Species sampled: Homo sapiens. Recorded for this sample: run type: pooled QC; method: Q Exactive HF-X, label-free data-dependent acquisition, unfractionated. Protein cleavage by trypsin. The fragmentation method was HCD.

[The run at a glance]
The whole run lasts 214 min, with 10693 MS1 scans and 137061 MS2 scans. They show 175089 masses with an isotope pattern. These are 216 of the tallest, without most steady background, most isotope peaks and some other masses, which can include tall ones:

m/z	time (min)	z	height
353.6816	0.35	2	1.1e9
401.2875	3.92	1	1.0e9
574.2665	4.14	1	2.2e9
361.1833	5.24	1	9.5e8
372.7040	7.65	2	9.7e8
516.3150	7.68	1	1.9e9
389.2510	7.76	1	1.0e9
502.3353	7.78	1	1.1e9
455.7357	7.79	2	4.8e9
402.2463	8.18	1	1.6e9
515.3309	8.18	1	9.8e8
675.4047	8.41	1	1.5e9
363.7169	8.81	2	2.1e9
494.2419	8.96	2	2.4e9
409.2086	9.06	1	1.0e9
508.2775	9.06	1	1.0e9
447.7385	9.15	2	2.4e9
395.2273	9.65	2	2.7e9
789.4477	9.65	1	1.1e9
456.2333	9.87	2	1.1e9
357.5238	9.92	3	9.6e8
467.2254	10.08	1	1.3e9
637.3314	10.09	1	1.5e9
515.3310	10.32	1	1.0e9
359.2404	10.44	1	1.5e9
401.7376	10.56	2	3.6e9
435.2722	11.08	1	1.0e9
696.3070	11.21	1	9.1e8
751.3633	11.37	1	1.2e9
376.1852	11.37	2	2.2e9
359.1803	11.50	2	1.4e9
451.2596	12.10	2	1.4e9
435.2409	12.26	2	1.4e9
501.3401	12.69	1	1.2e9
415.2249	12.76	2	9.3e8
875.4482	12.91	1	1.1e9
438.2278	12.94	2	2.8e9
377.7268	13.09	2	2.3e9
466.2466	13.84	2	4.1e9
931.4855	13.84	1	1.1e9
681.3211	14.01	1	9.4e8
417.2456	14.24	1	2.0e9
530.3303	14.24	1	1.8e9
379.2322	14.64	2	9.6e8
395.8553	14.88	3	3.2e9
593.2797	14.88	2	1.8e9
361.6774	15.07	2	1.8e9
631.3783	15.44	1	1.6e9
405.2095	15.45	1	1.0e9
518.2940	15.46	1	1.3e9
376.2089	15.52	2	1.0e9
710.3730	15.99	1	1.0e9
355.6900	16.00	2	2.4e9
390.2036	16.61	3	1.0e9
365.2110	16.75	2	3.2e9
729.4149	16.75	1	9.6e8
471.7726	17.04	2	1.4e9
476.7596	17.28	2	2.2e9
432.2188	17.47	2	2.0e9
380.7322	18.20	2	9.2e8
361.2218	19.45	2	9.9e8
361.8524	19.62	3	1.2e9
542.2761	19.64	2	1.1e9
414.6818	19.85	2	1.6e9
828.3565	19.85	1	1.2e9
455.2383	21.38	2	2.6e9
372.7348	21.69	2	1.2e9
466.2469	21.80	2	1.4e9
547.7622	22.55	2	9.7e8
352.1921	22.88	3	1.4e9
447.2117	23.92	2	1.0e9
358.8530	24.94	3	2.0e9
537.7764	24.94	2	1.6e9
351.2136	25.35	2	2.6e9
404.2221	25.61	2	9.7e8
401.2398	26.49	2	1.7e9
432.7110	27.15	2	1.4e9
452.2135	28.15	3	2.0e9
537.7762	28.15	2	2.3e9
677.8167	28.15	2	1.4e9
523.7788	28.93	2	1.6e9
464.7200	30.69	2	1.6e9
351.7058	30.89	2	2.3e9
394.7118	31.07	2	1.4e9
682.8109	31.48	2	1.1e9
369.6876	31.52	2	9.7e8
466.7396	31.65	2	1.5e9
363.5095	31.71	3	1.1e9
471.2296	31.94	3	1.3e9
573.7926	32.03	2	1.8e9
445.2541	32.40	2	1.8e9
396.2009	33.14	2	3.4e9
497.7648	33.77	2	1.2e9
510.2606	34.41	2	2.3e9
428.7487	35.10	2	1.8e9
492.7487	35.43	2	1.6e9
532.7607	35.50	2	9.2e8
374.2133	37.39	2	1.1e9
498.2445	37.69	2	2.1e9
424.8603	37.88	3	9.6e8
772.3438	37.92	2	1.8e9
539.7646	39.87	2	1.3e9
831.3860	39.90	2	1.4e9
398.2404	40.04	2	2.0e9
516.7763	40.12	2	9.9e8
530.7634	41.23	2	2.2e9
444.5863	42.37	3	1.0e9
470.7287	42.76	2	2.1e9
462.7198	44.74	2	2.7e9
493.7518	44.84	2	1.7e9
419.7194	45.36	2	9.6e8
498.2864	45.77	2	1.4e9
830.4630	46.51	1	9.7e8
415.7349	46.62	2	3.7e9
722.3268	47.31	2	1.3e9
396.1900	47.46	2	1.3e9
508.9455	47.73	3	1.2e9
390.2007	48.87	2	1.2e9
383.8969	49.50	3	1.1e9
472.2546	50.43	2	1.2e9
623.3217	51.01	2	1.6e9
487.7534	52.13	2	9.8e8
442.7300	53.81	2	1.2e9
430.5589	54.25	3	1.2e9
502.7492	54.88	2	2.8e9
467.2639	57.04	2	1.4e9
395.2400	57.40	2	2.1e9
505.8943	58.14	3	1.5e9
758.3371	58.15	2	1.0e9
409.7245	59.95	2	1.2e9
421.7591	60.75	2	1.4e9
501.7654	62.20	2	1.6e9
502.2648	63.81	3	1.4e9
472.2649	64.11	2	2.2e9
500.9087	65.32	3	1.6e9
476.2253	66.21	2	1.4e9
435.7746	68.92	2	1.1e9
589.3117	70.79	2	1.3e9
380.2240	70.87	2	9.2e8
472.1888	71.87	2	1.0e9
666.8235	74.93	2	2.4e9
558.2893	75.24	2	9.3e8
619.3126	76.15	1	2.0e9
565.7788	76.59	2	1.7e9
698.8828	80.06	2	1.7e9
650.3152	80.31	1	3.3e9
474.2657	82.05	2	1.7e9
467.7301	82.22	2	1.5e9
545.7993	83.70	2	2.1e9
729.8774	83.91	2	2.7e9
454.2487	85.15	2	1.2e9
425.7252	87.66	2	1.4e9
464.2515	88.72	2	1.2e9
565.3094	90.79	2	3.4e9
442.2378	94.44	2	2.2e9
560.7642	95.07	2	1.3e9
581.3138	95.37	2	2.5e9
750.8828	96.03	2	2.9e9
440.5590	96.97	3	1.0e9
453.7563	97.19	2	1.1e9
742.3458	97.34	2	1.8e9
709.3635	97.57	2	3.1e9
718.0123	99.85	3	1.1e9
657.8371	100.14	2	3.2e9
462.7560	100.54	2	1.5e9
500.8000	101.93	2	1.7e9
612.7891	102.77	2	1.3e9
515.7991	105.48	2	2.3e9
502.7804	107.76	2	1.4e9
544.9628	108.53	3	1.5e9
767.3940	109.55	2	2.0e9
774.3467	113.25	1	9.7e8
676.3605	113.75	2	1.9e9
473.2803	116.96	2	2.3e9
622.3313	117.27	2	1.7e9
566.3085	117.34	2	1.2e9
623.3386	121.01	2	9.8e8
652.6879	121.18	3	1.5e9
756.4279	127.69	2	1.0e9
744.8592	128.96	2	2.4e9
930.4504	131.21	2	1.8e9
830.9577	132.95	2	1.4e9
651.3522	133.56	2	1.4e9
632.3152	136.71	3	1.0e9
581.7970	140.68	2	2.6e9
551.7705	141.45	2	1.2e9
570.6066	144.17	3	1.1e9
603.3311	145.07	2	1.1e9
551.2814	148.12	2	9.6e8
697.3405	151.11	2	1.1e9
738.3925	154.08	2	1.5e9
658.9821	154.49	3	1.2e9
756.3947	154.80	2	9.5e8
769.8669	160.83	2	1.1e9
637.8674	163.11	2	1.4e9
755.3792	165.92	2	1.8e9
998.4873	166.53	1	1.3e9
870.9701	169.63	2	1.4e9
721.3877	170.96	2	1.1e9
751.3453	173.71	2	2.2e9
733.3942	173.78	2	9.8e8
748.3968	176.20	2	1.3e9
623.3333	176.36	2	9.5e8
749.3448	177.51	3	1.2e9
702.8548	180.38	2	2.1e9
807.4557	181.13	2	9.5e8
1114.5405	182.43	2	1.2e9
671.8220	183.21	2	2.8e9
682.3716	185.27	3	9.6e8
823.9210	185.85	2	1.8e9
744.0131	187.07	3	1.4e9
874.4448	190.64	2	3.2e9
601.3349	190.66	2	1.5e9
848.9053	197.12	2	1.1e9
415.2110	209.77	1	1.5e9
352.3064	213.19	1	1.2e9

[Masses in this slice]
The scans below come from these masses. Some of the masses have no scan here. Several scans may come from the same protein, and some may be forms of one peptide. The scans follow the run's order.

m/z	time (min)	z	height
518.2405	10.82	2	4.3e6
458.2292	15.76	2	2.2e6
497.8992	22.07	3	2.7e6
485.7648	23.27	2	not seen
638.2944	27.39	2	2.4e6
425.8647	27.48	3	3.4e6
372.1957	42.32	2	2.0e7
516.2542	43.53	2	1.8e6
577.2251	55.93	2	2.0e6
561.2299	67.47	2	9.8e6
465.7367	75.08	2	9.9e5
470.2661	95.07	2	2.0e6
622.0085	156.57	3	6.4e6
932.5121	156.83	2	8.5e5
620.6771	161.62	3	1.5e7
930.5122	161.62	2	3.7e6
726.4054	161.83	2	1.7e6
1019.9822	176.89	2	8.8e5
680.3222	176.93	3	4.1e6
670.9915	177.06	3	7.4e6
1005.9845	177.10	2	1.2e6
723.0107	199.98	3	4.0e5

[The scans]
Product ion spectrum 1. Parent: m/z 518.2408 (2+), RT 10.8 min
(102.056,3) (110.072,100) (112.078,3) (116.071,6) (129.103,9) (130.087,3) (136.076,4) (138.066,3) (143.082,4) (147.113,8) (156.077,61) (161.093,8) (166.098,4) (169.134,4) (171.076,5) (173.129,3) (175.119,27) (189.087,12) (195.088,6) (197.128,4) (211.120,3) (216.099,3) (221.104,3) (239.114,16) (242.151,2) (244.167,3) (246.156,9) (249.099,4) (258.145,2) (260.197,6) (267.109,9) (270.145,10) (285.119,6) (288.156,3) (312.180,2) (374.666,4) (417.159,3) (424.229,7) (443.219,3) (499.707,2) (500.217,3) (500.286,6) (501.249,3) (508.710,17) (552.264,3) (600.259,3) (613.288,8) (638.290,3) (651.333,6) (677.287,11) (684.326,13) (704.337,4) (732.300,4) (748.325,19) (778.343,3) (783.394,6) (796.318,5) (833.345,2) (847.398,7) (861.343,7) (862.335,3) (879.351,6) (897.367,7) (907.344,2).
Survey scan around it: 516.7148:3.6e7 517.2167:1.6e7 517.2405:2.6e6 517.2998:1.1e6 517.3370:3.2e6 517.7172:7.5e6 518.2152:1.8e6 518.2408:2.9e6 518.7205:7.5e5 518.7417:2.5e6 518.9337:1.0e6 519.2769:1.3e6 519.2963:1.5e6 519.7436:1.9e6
Peak labels: y1+ at 175.119, y2+ at 312.180, y3+ at 443.219, y5+ at 677.287, y6+ at 748.325, y6++ at 374.666, y7+ at 847.398, b2+ at 189.087, b3+ at 288.156, y5-CH4SO+ at 613.288, y6-CH4SO+ at 684.326, y7-CH4SO+ at 783.394, b2-H2O+ at 171.076, b3-H2O+ at 270.145, a2+ at 161.093, internal VAS at 258.145, imm(H) at 110.072
Top candidate: STVASM(ox)MHR, 0.95

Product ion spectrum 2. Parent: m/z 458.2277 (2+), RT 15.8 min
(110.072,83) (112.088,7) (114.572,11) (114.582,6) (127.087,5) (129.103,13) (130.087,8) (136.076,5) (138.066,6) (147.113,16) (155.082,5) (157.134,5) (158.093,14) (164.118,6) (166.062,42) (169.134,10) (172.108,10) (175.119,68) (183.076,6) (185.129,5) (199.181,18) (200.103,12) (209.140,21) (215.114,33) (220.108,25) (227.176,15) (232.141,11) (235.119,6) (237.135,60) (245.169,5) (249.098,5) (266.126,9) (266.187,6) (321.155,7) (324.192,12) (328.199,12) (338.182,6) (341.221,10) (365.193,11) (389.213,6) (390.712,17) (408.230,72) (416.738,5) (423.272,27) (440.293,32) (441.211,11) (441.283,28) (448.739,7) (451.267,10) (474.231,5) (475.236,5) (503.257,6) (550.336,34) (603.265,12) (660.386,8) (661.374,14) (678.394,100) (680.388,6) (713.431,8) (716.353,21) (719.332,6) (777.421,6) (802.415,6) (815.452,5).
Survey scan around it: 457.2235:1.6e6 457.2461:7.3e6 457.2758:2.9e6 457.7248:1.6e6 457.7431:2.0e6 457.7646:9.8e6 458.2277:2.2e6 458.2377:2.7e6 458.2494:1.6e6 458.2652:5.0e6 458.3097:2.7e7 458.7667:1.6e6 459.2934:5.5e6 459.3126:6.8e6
Peak labels: y1+ at 175.119, y2+ at 232.141, y5+ at 603.265, y6+ at 716.353, b2+ at 200.103, y1-NH3+ at 158.093, y2-NH3+ at 215.114, b2-NH3+ at 183.076, a2+ at 172.108, imm(R-NH3) at 112.088
Top candidate: AQLC(cam)NPGR, 0.95

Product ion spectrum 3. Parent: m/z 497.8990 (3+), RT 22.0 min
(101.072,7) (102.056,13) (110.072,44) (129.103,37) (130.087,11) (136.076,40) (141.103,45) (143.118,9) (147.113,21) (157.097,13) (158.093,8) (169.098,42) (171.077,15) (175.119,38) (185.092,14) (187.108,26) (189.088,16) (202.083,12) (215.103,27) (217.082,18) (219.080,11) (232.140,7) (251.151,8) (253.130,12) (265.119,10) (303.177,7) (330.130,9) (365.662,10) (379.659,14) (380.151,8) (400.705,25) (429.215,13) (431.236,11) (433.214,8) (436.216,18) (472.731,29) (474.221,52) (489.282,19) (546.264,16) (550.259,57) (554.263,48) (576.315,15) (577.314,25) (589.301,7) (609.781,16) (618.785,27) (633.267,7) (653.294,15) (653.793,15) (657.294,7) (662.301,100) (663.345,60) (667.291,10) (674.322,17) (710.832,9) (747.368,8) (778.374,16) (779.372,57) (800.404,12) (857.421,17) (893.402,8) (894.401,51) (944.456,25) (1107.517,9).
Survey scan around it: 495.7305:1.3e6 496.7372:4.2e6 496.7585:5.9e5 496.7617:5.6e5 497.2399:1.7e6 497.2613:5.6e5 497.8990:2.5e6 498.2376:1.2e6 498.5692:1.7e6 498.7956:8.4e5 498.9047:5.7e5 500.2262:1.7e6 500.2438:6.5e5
Peak labels: y1+ at 175.119, y4+ at 436.216, y5+ at 550.259, y6+ at 663.345, y7+ at 800.404, y7++ at 400.705, y8+ at 857.421, y8++ at 429.215, y9+ at 944.456, y9++ at 472.731, y10+ at 1107.517, y10++ at 554.263, y11++ at 618.785, y12++ at 662.301, y13++ at 710.832, y13+++ at 474.221, b2+ at 169.098, y1-NH3+ at 158.093, y11-H2O++ at 609.781, y12-H2O++ at 653.294, y12-NH3++ at 653.793, a2+ at 141.103, internal PS-CO at 157.097, internal PS at 185.092, internal SE-CO at 189.088, internal NS at 202.083, internal SE at 217.082, internal HL at 251.151, imm(E) at 102.056, imm(H) at 110.072, imm(Y) at 136.076
Top candidate: APSEYSGHLNSSSR, 0.99
Probable co-eluting peptide: VDDSSGSIGR (2+), giving b2+ at 215.103, y2+ at 232.140, b3+ at 330.130, y5+ at 489.282, y6+ at 576.315, y8+ at 778.374, y9+ at 893.402

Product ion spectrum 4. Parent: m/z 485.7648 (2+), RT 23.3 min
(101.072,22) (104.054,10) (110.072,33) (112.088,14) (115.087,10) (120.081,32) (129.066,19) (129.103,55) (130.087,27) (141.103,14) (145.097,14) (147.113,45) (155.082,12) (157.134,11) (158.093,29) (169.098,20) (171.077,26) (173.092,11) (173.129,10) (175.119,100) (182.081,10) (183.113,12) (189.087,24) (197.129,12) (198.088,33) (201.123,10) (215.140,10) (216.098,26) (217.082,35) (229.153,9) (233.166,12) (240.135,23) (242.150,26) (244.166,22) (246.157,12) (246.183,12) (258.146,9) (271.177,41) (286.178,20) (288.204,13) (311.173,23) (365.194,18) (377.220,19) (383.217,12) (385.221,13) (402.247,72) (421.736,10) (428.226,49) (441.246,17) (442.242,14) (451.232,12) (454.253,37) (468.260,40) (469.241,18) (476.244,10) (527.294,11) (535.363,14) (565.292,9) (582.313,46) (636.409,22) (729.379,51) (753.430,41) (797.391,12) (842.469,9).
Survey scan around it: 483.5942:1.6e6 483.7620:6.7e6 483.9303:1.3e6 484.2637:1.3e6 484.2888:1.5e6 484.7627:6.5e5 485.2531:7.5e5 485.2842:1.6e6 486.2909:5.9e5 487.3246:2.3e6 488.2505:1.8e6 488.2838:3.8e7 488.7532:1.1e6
Peak labels: y1+ at 175.119, y2+ at 246.157, y3+ at 383.217, y4+ at 454.253, y5+ at 582.313, y6+ at 729.379, y6++ at 365.194, y7+ at 842.469, y7++ at 421.736, b2+ at 129.066, b3+ at 242.150, y1-NH3+ at 158.093, a2+ at 101.072, imm(H) at 110.072, imm(R-NH3) at 112.088, imm(F) at 120.081
Top candidate: GALFQAHAR, 0.99

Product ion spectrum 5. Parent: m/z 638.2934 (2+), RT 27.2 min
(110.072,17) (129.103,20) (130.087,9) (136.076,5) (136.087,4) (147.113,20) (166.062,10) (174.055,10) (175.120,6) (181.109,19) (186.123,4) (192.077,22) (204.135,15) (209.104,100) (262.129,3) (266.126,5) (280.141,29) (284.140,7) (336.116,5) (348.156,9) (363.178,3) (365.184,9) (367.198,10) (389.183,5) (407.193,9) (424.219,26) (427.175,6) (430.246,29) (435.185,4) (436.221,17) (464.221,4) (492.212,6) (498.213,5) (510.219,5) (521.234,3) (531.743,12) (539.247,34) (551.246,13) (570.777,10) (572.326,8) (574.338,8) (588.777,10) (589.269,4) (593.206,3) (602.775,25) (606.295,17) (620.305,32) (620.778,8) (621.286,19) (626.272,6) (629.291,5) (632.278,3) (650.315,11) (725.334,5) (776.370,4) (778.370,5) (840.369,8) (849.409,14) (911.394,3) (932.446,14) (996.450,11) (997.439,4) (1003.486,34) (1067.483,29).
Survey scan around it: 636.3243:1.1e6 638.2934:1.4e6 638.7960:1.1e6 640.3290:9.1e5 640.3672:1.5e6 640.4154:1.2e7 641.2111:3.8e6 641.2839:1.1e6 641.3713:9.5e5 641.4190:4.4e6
Peak labels: y1+ at 147.113, y2+ at 365.184, y3+ at 436.221, y4+ at 551.246, y5+ at 650.315, y6+ at 778.370, y7+ at 849.409, y8+ at 996.450, y9+ at 1067.483, y10++ at 602.775, b2+ at 209.104, b3+ at 280.141, b4+ at 427.175, b5+ at 498.213, b6+ at 626.272, b7+ at 725.334, b7++ at 363.178, b8+ at 840.369, b9+ at 911.394, y1-H2O+ at 129.103, y1-NH3+ at 130.087, y2-NH3+ at 348.156, y8-CH4SO+ at 932.446, y9-CH4SO+ at 1003.486, y10-CH4SO++ at 570.777, b3-H2O+ at 262.129, b8-CH4SO+ at 776.370, a2+ at 181.109, precursor-CH4SO++ at 606.295, precursor-H2O++ at 629.291, imm(H) at 110.072
Top candidate: AHAM(ox)AQVDAW(diox)K, 0.90

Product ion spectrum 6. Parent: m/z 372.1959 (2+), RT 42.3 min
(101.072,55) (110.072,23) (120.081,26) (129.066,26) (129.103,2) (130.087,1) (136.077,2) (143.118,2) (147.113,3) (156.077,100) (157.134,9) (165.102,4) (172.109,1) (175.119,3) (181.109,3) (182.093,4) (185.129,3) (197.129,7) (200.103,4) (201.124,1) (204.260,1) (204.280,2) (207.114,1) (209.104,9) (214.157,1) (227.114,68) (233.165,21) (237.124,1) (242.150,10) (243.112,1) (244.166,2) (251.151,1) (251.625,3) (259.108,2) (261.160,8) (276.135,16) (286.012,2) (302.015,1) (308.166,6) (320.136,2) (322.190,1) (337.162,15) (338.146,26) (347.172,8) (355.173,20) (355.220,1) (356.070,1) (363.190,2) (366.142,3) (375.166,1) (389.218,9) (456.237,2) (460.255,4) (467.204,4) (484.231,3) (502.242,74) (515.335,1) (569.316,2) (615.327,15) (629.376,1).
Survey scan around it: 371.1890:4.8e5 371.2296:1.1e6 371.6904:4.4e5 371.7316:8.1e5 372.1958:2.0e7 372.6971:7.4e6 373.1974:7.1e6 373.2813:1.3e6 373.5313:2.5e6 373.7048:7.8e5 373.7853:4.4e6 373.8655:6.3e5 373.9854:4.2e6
Against scan 4, the neutral mass is about 227.14 Da lighter. Shared peaks include scan 4's b2+ and b3+. Shifted by that mass, divided by the ion's charge: scan 4's y3+ to 156.077 (y1+ here), y4+ to 227.114 (y2+ here), y5+ to 355.173 (y3+ here), y6+ to 502.242 (y4+ here), y6++ to 251.625 (y4++ here).
Peak labels: y1+ at 156.077, y2+ at 227.114, y3+ at 355.173, y4+ at 502.242, y4++ at 251.625, y5+ at 615.327, y5++ at 308.166, b2+ at 129.066, b3+ at 242.150, b4+ at 389.218, y2-H2O+ at 209.104, y3-H2O+ at 337.162, y3-NH3+ at 338.146, y4-H2O+ at 484.231, y4-NH3++ at 243.112, a2+ at 101.072, a3+ at 214.157, precursor-H2O++ at 363.190, internal AL-CO at 157.134, internal QA-CO at 172.109, internal AL at 185.129, internal QA at 200.103, internal LF-CO at 233.165, internal LF at 261.160, internal FQ at 276.135, internal FQA at 347.172, internal ALFQ at 460.255, imm(H) at 110.072, imm(F) at 120.081
Top candidate: GALFQAH, 0.95

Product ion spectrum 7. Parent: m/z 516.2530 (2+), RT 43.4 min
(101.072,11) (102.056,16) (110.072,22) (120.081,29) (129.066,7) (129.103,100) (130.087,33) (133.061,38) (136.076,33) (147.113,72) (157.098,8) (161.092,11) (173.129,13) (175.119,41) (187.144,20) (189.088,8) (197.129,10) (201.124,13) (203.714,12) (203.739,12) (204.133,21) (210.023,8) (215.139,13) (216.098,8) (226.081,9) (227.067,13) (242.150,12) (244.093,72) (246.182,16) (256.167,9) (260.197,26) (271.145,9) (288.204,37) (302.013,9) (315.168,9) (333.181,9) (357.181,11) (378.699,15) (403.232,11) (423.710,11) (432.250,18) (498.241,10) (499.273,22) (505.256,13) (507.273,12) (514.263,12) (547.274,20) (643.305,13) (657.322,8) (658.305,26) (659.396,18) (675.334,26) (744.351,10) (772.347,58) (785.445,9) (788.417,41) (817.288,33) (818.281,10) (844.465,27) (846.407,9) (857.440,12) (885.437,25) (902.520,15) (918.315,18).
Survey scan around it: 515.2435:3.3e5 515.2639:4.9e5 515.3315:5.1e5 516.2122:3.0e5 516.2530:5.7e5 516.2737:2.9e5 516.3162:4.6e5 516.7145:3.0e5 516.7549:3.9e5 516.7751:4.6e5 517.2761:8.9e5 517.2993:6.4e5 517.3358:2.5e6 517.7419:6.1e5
Peak labels: y1+ at 147.113, y2+ at 204.133, y3+ at 333.181, y4+ at 432.250, y5+ at 547.274, y6+ at 675.334, y7+ at 788.417, b2+ at 244.093, b3+ at 357.181, y1-H2O+ at 129.103, y1-NH3+ at 130.087, y3-H2O+ at 315.168, y6-H2O+ at 657.322, y6-NH3+ at 658.305, b2-H2O+ at 226.081, b2-NH3+ at 227.067, a2+ at 216.098, imm(Q) at 101.072, imm(E) at 102.056
Top candidate: DQIQDVEGK, 0.99

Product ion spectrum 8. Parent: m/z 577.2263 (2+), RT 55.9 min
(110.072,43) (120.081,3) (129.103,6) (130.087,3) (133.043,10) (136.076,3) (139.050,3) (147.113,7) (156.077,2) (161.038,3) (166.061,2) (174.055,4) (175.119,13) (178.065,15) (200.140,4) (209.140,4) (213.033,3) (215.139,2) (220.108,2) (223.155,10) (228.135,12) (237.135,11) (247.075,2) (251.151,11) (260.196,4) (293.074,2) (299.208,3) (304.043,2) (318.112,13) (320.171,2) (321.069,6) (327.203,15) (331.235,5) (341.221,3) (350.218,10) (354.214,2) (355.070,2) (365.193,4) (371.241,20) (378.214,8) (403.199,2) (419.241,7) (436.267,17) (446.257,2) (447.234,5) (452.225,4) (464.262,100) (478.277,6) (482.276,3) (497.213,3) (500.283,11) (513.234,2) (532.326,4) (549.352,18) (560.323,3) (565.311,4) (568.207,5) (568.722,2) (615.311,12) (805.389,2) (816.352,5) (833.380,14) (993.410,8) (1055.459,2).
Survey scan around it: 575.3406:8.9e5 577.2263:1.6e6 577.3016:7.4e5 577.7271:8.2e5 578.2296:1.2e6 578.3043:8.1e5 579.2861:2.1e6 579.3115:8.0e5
Peak labels: y1+ at 175.119, y3+ at 371.241, y4+ at 500.283, y5+ at 615.311, y6+ at 833.380, y7+ at 993.410, y7++ at 497.213, b2+ at 321.069, y3-NH3+ at 354.214, y4-H2O+ at 482.276, y6-NH3+ at 816.352, a1+ at 133.043, a2+ at 293.074
Top candidate: C(cam)C(cam)W(diox)DEPVR, 0.90

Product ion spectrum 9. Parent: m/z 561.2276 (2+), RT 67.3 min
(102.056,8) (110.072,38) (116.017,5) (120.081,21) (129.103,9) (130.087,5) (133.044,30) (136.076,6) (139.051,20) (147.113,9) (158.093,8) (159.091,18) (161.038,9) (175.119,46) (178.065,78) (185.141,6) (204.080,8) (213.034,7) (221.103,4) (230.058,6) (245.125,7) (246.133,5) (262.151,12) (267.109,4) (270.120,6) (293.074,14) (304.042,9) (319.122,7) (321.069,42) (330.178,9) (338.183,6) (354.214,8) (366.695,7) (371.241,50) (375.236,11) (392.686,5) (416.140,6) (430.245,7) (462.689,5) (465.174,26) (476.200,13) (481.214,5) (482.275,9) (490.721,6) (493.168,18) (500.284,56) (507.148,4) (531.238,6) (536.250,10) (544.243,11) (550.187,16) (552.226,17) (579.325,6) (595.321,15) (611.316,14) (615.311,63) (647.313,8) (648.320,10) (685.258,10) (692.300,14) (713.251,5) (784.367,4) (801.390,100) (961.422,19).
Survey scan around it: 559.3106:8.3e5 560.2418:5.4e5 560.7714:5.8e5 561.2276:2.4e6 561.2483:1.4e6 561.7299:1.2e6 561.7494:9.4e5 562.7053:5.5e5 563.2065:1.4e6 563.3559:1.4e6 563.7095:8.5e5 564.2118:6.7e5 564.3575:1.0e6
Relative to scan 8, this peptide measures about 32.00 Da lighter. The peaks in common include that scan's b2+, y1+, y3+, y4+ and y5+. Moved by the same mass, divided by the ion's charge: that scan's y6+ to 801.390, y7+ to 961.422, y7++ to 481.214.
Peak labels: y1+ at 175.119, y3+ at 371.241, y4+ at 500.284, y5+ at 615.311, y6+ at 801.390, y7+ at 961.422, y7++ at 481.214, b2+ at 321.069, b3+ at 507.148, y1-NH3+ at 158.093, y3-NH3+ at 354.214, y4-H2O+ at 482.275, y6-NH3+ at 784.367, y6-NH3++ at 392.686, a1+ at 133.044, a2+ at 293.074, precursor-H2O++ at 552.226, imm(E) at 102.056, imm(W) at 159.091
Top candidate: C(cam)C(cam)WDEPVR, 0.99

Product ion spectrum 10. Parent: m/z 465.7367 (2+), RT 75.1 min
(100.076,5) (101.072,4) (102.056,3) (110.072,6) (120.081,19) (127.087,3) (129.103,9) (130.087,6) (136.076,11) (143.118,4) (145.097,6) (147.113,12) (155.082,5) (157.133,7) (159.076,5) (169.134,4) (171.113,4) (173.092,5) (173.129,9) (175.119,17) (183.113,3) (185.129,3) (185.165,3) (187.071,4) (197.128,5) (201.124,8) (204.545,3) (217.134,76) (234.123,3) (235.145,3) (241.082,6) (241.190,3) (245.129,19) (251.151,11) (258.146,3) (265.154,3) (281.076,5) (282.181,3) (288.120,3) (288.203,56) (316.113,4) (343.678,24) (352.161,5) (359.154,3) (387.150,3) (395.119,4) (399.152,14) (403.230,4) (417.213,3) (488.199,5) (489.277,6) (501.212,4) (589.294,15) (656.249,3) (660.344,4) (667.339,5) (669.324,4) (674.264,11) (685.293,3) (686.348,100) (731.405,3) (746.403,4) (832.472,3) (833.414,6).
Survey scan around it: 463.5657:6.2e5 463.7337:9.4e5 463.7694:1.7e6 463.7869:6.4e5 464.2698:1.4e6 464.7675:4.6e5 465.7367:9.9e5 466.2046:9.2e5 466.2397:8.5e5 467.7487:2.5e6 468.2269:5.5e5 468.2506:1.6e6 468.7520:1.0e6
Peak labels: y1+ at 175.119, y2+ at 288.203, y3+ at 403.230, y5+ at 589.294, y6+ at 686.348, y6++ at 343.678, y7+ at 833.414, y7++ at 417.213, b2+ at 245.129, y6-NH3+ at 669.324, a2+ at 217.134, internal PG-CO at 127.087, internal PG at 155.082, internal GE-CO at 159.076, internal GE at 187.071, internal PGED at 399.152, imm(E) at 102.056, imm(F) at 120.081
Top candidate: PFPGEDIR, 0.99

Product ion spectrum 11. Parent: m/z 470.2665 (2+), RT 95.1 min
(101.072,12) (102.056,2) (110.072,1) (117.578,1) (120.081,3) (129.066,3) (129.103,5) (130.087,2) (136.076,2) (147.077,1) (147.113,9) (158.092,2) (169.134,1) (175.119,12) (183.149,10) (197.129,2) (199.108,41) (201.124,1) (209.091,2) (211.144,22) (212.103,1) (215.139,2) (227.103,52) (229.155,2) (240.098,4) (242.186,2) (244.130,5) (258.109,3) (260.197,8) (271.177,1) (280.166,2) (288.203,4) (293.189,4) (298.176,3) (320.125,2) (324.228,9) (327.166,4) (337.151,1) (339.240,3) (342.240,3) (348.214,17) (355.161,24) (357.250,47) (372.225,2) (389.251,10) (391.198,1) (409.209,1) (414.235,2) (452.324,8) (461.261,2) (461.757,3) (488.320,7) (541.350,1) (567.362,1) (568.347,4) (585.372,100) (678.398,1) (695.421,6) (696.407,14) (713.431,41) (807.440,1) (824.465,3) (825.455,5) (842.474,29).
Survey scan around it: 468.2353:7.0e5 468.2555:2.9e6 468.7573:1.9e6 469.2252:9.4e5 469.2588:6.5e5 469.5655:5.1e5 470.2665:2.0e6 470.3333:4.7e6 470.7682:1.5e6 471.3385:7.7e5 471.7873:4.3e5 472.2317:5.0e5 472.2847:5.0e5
Peak labels: y1+ at 175.119, y2+ at 288.203, y3+ at 389.251, y4+ at 488.320, y5+ at 585.372, y5++ at 293.189, y6+ at 713.431, y7+ at 842.474, b2+ at 227.103, b3+ at 355.161, y1-NH3+ at 158.092, y2-NH3+ at 271.177, y3-NH3+ at 372.225, y5-H2O+ at 567.362, y5-NH3+ at 568.347, y6-H2O+ at 695.421, y6-NH3+ at 696.407, y6-H2O++ at 348.214, y7-H2O+ at 824.465, y7-NH3+ at 825.455, b2-H2O+ at 209.091, b3-H2O+ at 337.151, a2+ at 199.108, a3+ at 327.166, precursor-H2O++ at 461.261, precursor-NH3++ at 461.757, internal PV-CO at 169.134, internal PV at 197.129, internal VT at 201.124, internal TL at 215.139, internal EQ-H2O at 240.098, internal EQ at 258.109, internal PVT-H2O at 280.166, internal PVT at 298.176, imm(Q) at 101.072, imm(E) at 102.056
Top candidate: PEQPVTLR, 0.99

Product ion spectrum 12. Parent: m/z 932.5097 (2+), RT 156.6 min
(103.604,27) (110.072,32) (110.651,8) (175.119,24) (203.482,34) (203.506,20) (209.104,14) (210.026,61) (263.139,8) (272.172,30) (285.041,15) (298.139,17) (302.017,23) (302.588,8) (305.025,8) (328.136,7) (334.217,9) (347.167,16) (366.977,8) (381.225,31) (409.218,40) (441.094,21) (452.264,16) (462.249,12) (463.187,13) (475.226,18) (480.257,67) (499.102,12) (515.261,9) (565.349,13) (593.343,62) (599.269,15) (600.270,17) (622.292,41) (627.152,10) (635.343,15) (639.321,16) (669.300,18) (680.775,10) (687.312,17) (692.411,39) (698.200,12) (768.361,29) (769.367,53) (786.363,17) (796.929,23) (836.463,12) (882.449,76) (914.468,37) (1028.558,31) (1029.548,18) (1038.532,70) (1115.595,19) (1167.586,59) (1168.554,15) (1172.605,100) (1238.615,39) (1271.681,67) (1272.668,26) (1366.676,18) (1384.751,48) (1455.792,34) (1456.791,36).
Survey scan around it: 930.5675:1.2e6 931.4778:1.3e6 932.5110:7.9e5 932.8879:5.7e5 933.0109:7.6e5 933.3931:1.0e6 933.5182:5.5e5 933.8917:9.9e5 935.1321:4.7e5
Peak labels: y1+ at 175.119, y2+ at 272.172, y5+ at 515.261, y9+ at 1028.558, y10+ at 1115.595, y11+ at 1172.605, y12+ at 1271.681, y13+ at 1384.751, y14+ at 1455.792, b4+ at 409.218, b5+ at 480.257, b6+ at 593.343, b7+ at 692.411, b9+ at 836.463, b16++ at 796.929, y6-H2O+ at 687.312, y8-NH3+ at 914.468, b5-H2O+ at 462.249, a4+ at 381.225, a5+ at 452.264, a6+ at 565.349, internal HA at 209.104, imm(H) at 110.072, y14+ 13C at 1456.791
Top candidate: ASLHALVGSPIIW(kyn)GGEPR, 0.85 / another sequence or form, 0.15

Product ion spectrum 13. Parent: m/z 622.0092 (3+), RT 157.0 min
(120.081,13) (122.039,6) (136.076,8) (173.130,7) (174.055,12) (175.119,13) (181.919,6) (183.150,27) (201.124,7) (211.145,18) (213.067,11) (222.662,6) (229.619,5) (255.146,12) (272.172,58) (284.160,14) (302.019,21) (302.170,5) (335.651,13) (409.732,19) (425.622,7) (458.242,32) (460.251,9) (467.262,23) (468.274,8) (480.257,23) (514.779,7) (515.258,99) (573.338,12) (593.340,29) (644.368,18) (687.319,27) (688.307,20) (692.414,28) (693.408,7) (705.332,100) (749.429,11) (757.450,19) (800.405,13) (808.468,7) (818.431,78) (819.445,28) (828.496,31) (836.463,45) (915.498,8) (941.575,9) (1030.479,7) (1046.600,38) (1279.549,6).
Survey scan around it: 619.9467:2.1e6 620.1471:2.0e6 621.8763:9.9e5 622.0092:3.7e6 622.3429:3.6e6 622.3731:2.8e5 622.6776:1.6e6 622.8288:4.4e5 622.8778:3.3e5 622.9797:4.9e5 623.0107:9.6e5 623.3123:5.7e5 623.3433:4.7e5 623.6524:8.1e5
The same neutral mass as scan 12, at another charge and at about the same time. Shared peaks include scan 12's b5+, b6+, b7+, b9+, y1+, y2+ and y5+.
Peak labels: y1+ at 175.119, y2+ at 272.172, y4++ at 229.619, y5+ at 515.258, y6+ at 705.332, y9++ at 514.779, b5+ at 480.257, b6+ at 593.340, b7+ at 692.414, b8+ at 749.429, b9+ at 836.463, b10++ at 467.262, b11+ at 1046.600, y2-NH3+ at 255.146, y6-H2O+ at 687.319, y6-NH3+ at 688.307, y7-H2O+ at 800.405, b9-H2O++ at 409.732, b10-H2O+ at 915.498, a9+ at 808.468, internal SL-CO at 173.130, internal PI-CO at 183.150, internal SL at 201.124, internal PI at 211.145
Top candidate: ASLHALVGSPIIW(kyn)GGEPR, 0.90

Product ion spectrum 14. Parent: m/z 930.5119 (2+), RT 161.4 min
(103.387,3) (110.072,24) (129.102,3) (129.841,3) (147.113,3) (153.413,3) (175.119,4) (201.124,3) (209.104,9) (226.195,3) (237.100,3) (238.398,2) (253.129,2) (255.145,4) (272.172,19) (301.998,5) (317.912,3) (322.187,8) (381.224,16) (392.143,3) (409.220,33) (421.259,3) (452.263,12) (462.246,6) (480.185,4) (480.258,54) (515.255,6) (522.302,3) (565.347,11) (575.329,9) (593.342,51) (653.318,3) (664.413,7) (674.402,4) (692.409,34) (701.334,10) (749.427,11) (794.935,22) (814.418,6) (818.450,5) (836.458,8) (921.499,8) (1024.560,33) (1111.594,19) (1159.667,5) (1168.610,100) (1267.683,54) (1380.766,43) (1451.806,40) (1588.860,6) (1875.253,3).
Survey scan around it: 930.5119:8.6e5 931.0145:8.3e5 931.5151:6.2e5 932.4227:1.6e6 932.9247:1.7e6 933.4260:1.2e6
Compared with scan 12, the neutral mass is about 4.00 Da lighter. Recurring here: scan 12's b4+, b5+, b6+, b7+, b9+, y1+, y2+ and y5+. Moved by the same mass, divided by the ion's charge: that scan's b16++ to 794.935, y9+ to 1024.560, y10+ to 1111.594, y11+ to 1168.610, y12+ to 1267.683.
Peak labels: y1+ at 175.119, y2+ at 272.172, y5+ at 515.255, y6+ at 701.334, y7+ at 814.418, y9+ at 1024.560, y10+ at 1111.594, y11+ at 1168.610, y12+ at 1267.683, y13+ at 1380.766, y14+ at 1451.806, b4+ at 409.220, b5+ at 480.258, b6+ at 593.342, b7+ at 692.409, b8+ at 749.427, b9+ at 836.458, b16+ at 1588.860, b16++ at 794.935, y2-NH3+ at 255.145, b5-H2O+ at 462.246, b6-H2O+ at 575.329, b7-H2O+ at 674.402, b9-H2O+ at 818.450, a4+ at 381.224, a5+ at 452.263, a6+ at 565.347, a7+ at 664.413, precursor-H2O++ at 921.499, internal SL at 201.124, internal HA at 209.104, internal LHA at 322.187, internal HALV at 421.259, imm(H) at 110.072
Top candidate: ASLHALVGSPIIWGGEPR, 0.99

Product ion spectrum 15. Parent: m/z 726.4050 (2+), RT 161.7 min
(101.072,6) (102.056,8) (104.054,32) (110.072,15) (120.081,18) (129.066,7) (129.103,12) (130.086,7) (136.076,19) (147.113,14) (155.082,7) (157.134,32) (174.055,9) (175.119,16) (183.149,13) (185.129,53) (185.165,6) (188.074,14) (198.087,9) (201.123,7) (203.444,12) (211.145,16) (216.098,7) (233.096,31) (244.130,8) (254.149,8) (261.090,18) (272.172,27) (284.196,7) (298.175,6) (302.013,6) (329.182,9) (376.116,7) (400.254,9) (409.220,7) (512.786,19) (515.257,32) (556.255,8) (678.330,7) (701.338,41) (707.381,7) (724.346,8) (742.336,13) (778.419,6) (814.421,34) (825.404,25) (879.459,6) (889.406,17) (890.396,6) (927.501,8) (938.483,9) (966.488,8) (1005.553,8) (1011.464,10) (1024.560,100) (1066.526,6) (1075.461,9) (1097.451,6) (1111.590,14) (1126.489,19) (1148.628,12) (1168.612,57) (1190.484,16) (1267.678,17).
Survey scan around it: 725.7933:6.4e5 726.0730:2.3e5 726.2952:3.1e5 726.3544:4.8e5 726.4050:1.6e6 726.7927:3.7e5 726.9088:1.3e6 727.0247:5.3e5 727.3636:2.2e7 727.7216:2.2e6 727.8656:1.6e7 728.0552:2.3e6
Relative to scan 14, the neutral mass is about 408.21 Da lighter. Recurring here: that scan's y2+, y5+, y6+, y7+, y9+, y10+, y11+ and y12+. Shifted by that mass: scan 14's b6+ to 185.129 (b2+ here), b7+ to 284.196 (b3+ here).
Peak labels: y1+ at 175.119, y2+ at 272.172, y5+ at 515.257, y6+ at 701.338, y7+ at 814.421, y8+ at 927.501, y9+ at 1024.560, y9++ at 512.786, y10+ at 1111.590, y11+ at 1168.612, y12+ at 1267.678, b2+ at 185.129, b3+ at 284.196, a2+ at 157.134, internal PI-CO at 183.149, internal PI at 211.145, internal VGS at 244.130, internal SPI at 298.175, imm(E) at 102.056
Top candidate: ALVGSPIIWGGEPR, 0.99

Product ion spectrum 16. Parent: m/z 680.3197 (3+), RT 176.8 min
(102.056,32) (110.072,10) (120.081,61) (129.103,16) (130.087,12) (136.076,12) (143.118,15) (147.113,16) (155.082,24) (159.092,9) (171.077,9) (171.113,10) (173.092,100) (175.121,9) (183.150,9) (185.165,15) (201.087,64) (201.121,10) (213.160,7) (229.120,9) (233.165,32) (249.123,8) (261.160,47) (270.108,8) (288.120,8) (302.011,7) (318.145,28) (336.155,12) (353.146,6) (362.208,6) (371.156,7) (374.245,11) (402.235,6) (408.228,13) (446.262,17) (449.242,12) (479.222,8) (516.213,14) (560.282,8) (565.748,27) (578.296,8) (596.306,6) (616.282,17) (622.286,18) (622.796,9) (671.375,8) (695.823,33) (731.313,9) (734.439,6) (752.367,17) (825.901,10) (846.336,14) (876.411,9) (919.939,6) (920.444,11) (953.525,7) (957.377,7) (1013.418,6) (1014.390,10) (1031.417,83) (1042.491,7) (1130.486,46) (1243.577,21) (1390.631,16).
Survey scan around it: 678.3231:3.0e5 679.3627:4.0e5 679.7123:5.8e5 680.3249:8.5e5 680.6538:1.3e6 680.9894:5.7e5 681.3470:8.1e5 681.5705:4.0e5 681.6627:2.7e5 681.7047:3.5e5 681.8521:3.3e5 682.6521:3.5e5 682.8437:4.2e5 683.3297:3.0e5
Peak labels: y1+ at 147.113, y3+ at 479.222, y4+ at 616.282, y5+ at 731.313, y6+ at 846.336, y8+ at 1031.417, y8++ at 516.213, y9+ at 1130.486, y9++ at 565.748, y10+ at 1243.577, y10++ at 622.286, y11+ at 1390.631, y11++ at 695.823, y12++ at 752.367, y13++ at 825.901, y15++ at 919.939, b2+ at 201.087, b3+ at 288.120, y1-H2O+ at 129.103, y1-NH3+ at 130.087, y7-NH3+ at 957.377, y8-H2O+ at 1013.418, y8-NH3+ at 1014.390, b3-H2O+ at 270.108, b4-H2O+ at 371.156, a2+ at 173.092, internal LV-CO at 185.165, internal LV at 213.160, internal FL-CO at 233.165, internal TF at 249.123, internal FL at 261.160, internal STF-H2O at 318.145, internal STF at 336.155, internal TFL at 362.208, internal LFL at 374.245, internal FLF at 408.228, internal STFL at 449.242, imm(E) at 102.056, imm(H) at 110.072, imm(F) at 120.081, imm(W) at 159.092, y15++ 13C at 920.444
Top candidate: AESTFLFLVGQDDHNW(diox)K, 0.90

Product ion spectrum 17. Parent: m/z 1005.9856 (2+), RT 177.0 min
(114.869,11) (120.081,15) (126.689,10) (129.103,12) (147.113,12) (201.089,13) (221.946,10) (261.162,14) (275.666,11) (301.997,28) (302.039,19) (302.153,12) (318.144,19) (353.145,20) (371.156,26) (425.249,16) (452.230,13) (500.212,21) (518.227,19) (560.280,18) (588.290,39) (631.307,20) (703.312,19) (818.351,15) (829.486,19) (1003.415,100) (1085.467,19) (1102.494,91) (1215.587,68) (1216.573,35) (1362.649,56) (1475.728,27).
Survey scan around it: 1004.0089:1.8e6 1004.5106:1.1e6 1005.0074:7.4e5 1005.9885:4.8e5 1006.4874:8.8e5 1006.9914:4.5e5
Against scan 16, the neutral mass is about 27.98 Da lighter. Shared peaks include that scan's b2+ and y1+. Moved by the same mass: that scan's y4+ to 588.290, y6+ to 818.351, y8+ to 1003.415, y9+ to 1102.494, y10+ to 1215.587.
Peak labels: y1+ at 147.113, y4+ at 588.290, y5+ at 703.312, y6+ at 818.351, y8+ at 1003.415, y9+ at 1102.494, y10+ at 1215.587, y11+ at 1362.649, y12+ at 1475.728, b2+ at 201.089, y1-H2O+ at 129.103, y9-NH3+ at 1085.467, b4-H2O+ at 371.156, b5-H2O+ at 518.227, b6-H2O+ at 631.307, internal FL at 261.162, imm(F) at 120.081
Top candidate: AESTFLFLVGQDDHNW(kyn)K, 0.85 / another sequence or form, 0.15

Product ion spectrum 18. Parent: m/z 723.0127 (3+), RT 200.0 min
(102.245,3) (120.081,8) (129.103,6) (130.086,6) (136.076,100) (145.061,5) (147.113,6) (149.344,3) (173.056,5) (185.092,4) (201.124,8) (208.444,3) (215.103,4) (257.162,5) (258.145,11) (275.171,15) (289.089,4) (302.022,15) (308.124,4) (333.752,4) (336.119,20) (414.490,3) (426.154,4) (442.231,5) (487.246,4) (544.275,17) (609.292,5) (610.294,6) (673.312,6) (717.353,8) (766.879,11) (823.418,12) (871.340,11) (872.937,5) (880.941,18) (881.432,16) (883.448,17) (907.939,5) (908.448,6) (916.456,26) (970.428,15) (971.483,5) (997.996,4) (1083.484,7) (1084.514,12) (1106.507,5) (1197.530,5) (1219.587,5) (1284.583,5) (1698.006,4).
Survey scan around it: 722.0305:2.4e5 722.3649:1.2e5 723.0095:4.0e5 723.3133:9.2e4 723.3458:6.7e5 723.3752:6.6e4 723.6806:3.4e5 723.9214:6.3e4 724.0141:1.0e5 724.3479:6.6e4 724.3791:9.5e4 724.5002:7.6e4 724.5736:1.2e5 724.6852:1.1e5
Peak labels: y1+ at 147.113, y2+ at 275.171, y4+ at 487.246, y5+ at 544.275, y6+ at 673.312, y8+ at 883.448, y8++ at 442.231, y10+ at 1084.514, y13++ at 717.353, y14++ at 766.879, y15++ at 823.418, y16++ at 880.941, y17++ at 916.456, y18++ at 997.996, b2+ at 173.056, b3+ at 336.119, b8+ at 871.340, b9+ at 970.428, b10+ at 1083.484, b11+ at 1197.530, b12+ at 1284.583, y1-H2O+ at 129.103, y1-NH3+ at 130.086, y2-H2O+ at 257.162, y2-NH3+ at 258.145, y17-NH3++ at 907.939, a2+ at 145.061, a3+ at 308.124, internal SP at 185.092, internal PLEGPD at 609.292, imm(Y) at 136.076, y17-NH3++ 13C at 908.448
Top candidate: DGYADIVDVLNSPLEGPDQK and a sodium ion in place of a proton (+21.982 Da), position not fixed by the fragments, 0.90

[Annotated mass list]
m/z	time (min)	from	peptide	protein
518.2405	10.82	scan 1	STVASM(ox)MHR	CAMK2D (or a close relative)
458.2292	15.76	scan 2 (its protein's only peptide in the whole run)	AQLC(cam)NPGR	OPA3 (rests on one peptide)
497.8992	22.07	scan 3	APSEYSGHLNSSSR	LRRFIP1
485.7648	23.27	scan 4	GALFQAHAR	ACOT2 (or a close relative)
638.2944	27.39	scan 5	AHAM(ox)AQVDAW(diox)K	ACOT2 (or a close relative)
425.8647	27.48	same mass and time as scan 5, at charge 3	AHAM(ox)AQVDAW(diox)K	ACOT2 (or a close relative)
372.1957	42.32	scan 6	GALFQAH	ACOT2 (or a close relative)
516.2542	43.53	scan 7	DQIQDVEGK	LRRFIP1 (or a close relative)
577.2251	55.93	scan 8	C(cam)C(cam)W(diox)DEPVR	ACOT2 (or a close relative)
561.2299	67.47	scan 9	C(cam)C(cam)WDEPVR	ACOT2 (or a close relative)
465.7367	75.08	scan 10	PFPGEDIR	SIRT3
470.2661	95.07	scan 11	PEQPVTLR	ACOT2 (or a close relative)
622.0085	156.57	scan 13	ASLHALVGSPIIW(kyn)GGEPR	ACOT2 (or a close relative)
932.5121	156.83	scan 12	ASLHALVGSPIIW(kyn)GGEPR	ACOT2 (or a close relative)
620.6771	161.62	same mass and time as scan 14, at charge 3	ASLHALVGSPIIWGGEPR	ACOT2 (or a close relative)
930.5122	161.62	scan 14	ASLHALVGSPIIWGGEPR	ACOT2 (or a close relative)
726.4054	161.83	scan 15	ALVGSPIIWGGEPR	ACOT2 (or a close relative)
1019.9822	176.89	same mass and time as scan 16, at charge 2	AESTFLFLVGQDDHNW(diox)K	ACOT2 (or a close relative)
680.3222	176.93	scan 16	AESTFLFLVGQDDHNW(diox)K	ACOT2 (or a close relative)
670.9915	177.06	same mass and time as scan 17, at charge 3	AESTFLFLVGQDDHNW(kyn)K	ACOT2 (or a close relative)
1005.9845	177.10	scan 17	AESTFLFLVGQDDHNW(kyn)K	ACOT2 (or a close relative)
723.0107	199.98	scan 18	DGYADIVDVLNSPLEGPDQK plus a sodium ion in place of a proton (+21.982 Da), site not determined	ACOT2 (or a close relative)

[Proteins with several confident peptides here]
- Scans 3 and 7: 2 peptides of Isoform 4 of Leucine-rich repeat flightless-interacting protein 1 (LRRFIP1, Q32MZ4-4). These scans cover residues 185-198 and 272-280 of its 640 residues. 1 of the peptides could also come from a close relative.
- Scans 4, 5, 6, 8, 9, 11, 12, 13, 14, 15, 16, 17 and 18: 9 peptides of Acyl-coenzyme A thioesterase 2, mitochondrial (ACOT2, P49753). These scans cover residues 75-82, 90-97, 105-113, 349-368, 376-392 and 434-462 of its 483 residues. Each could also come from a close relative.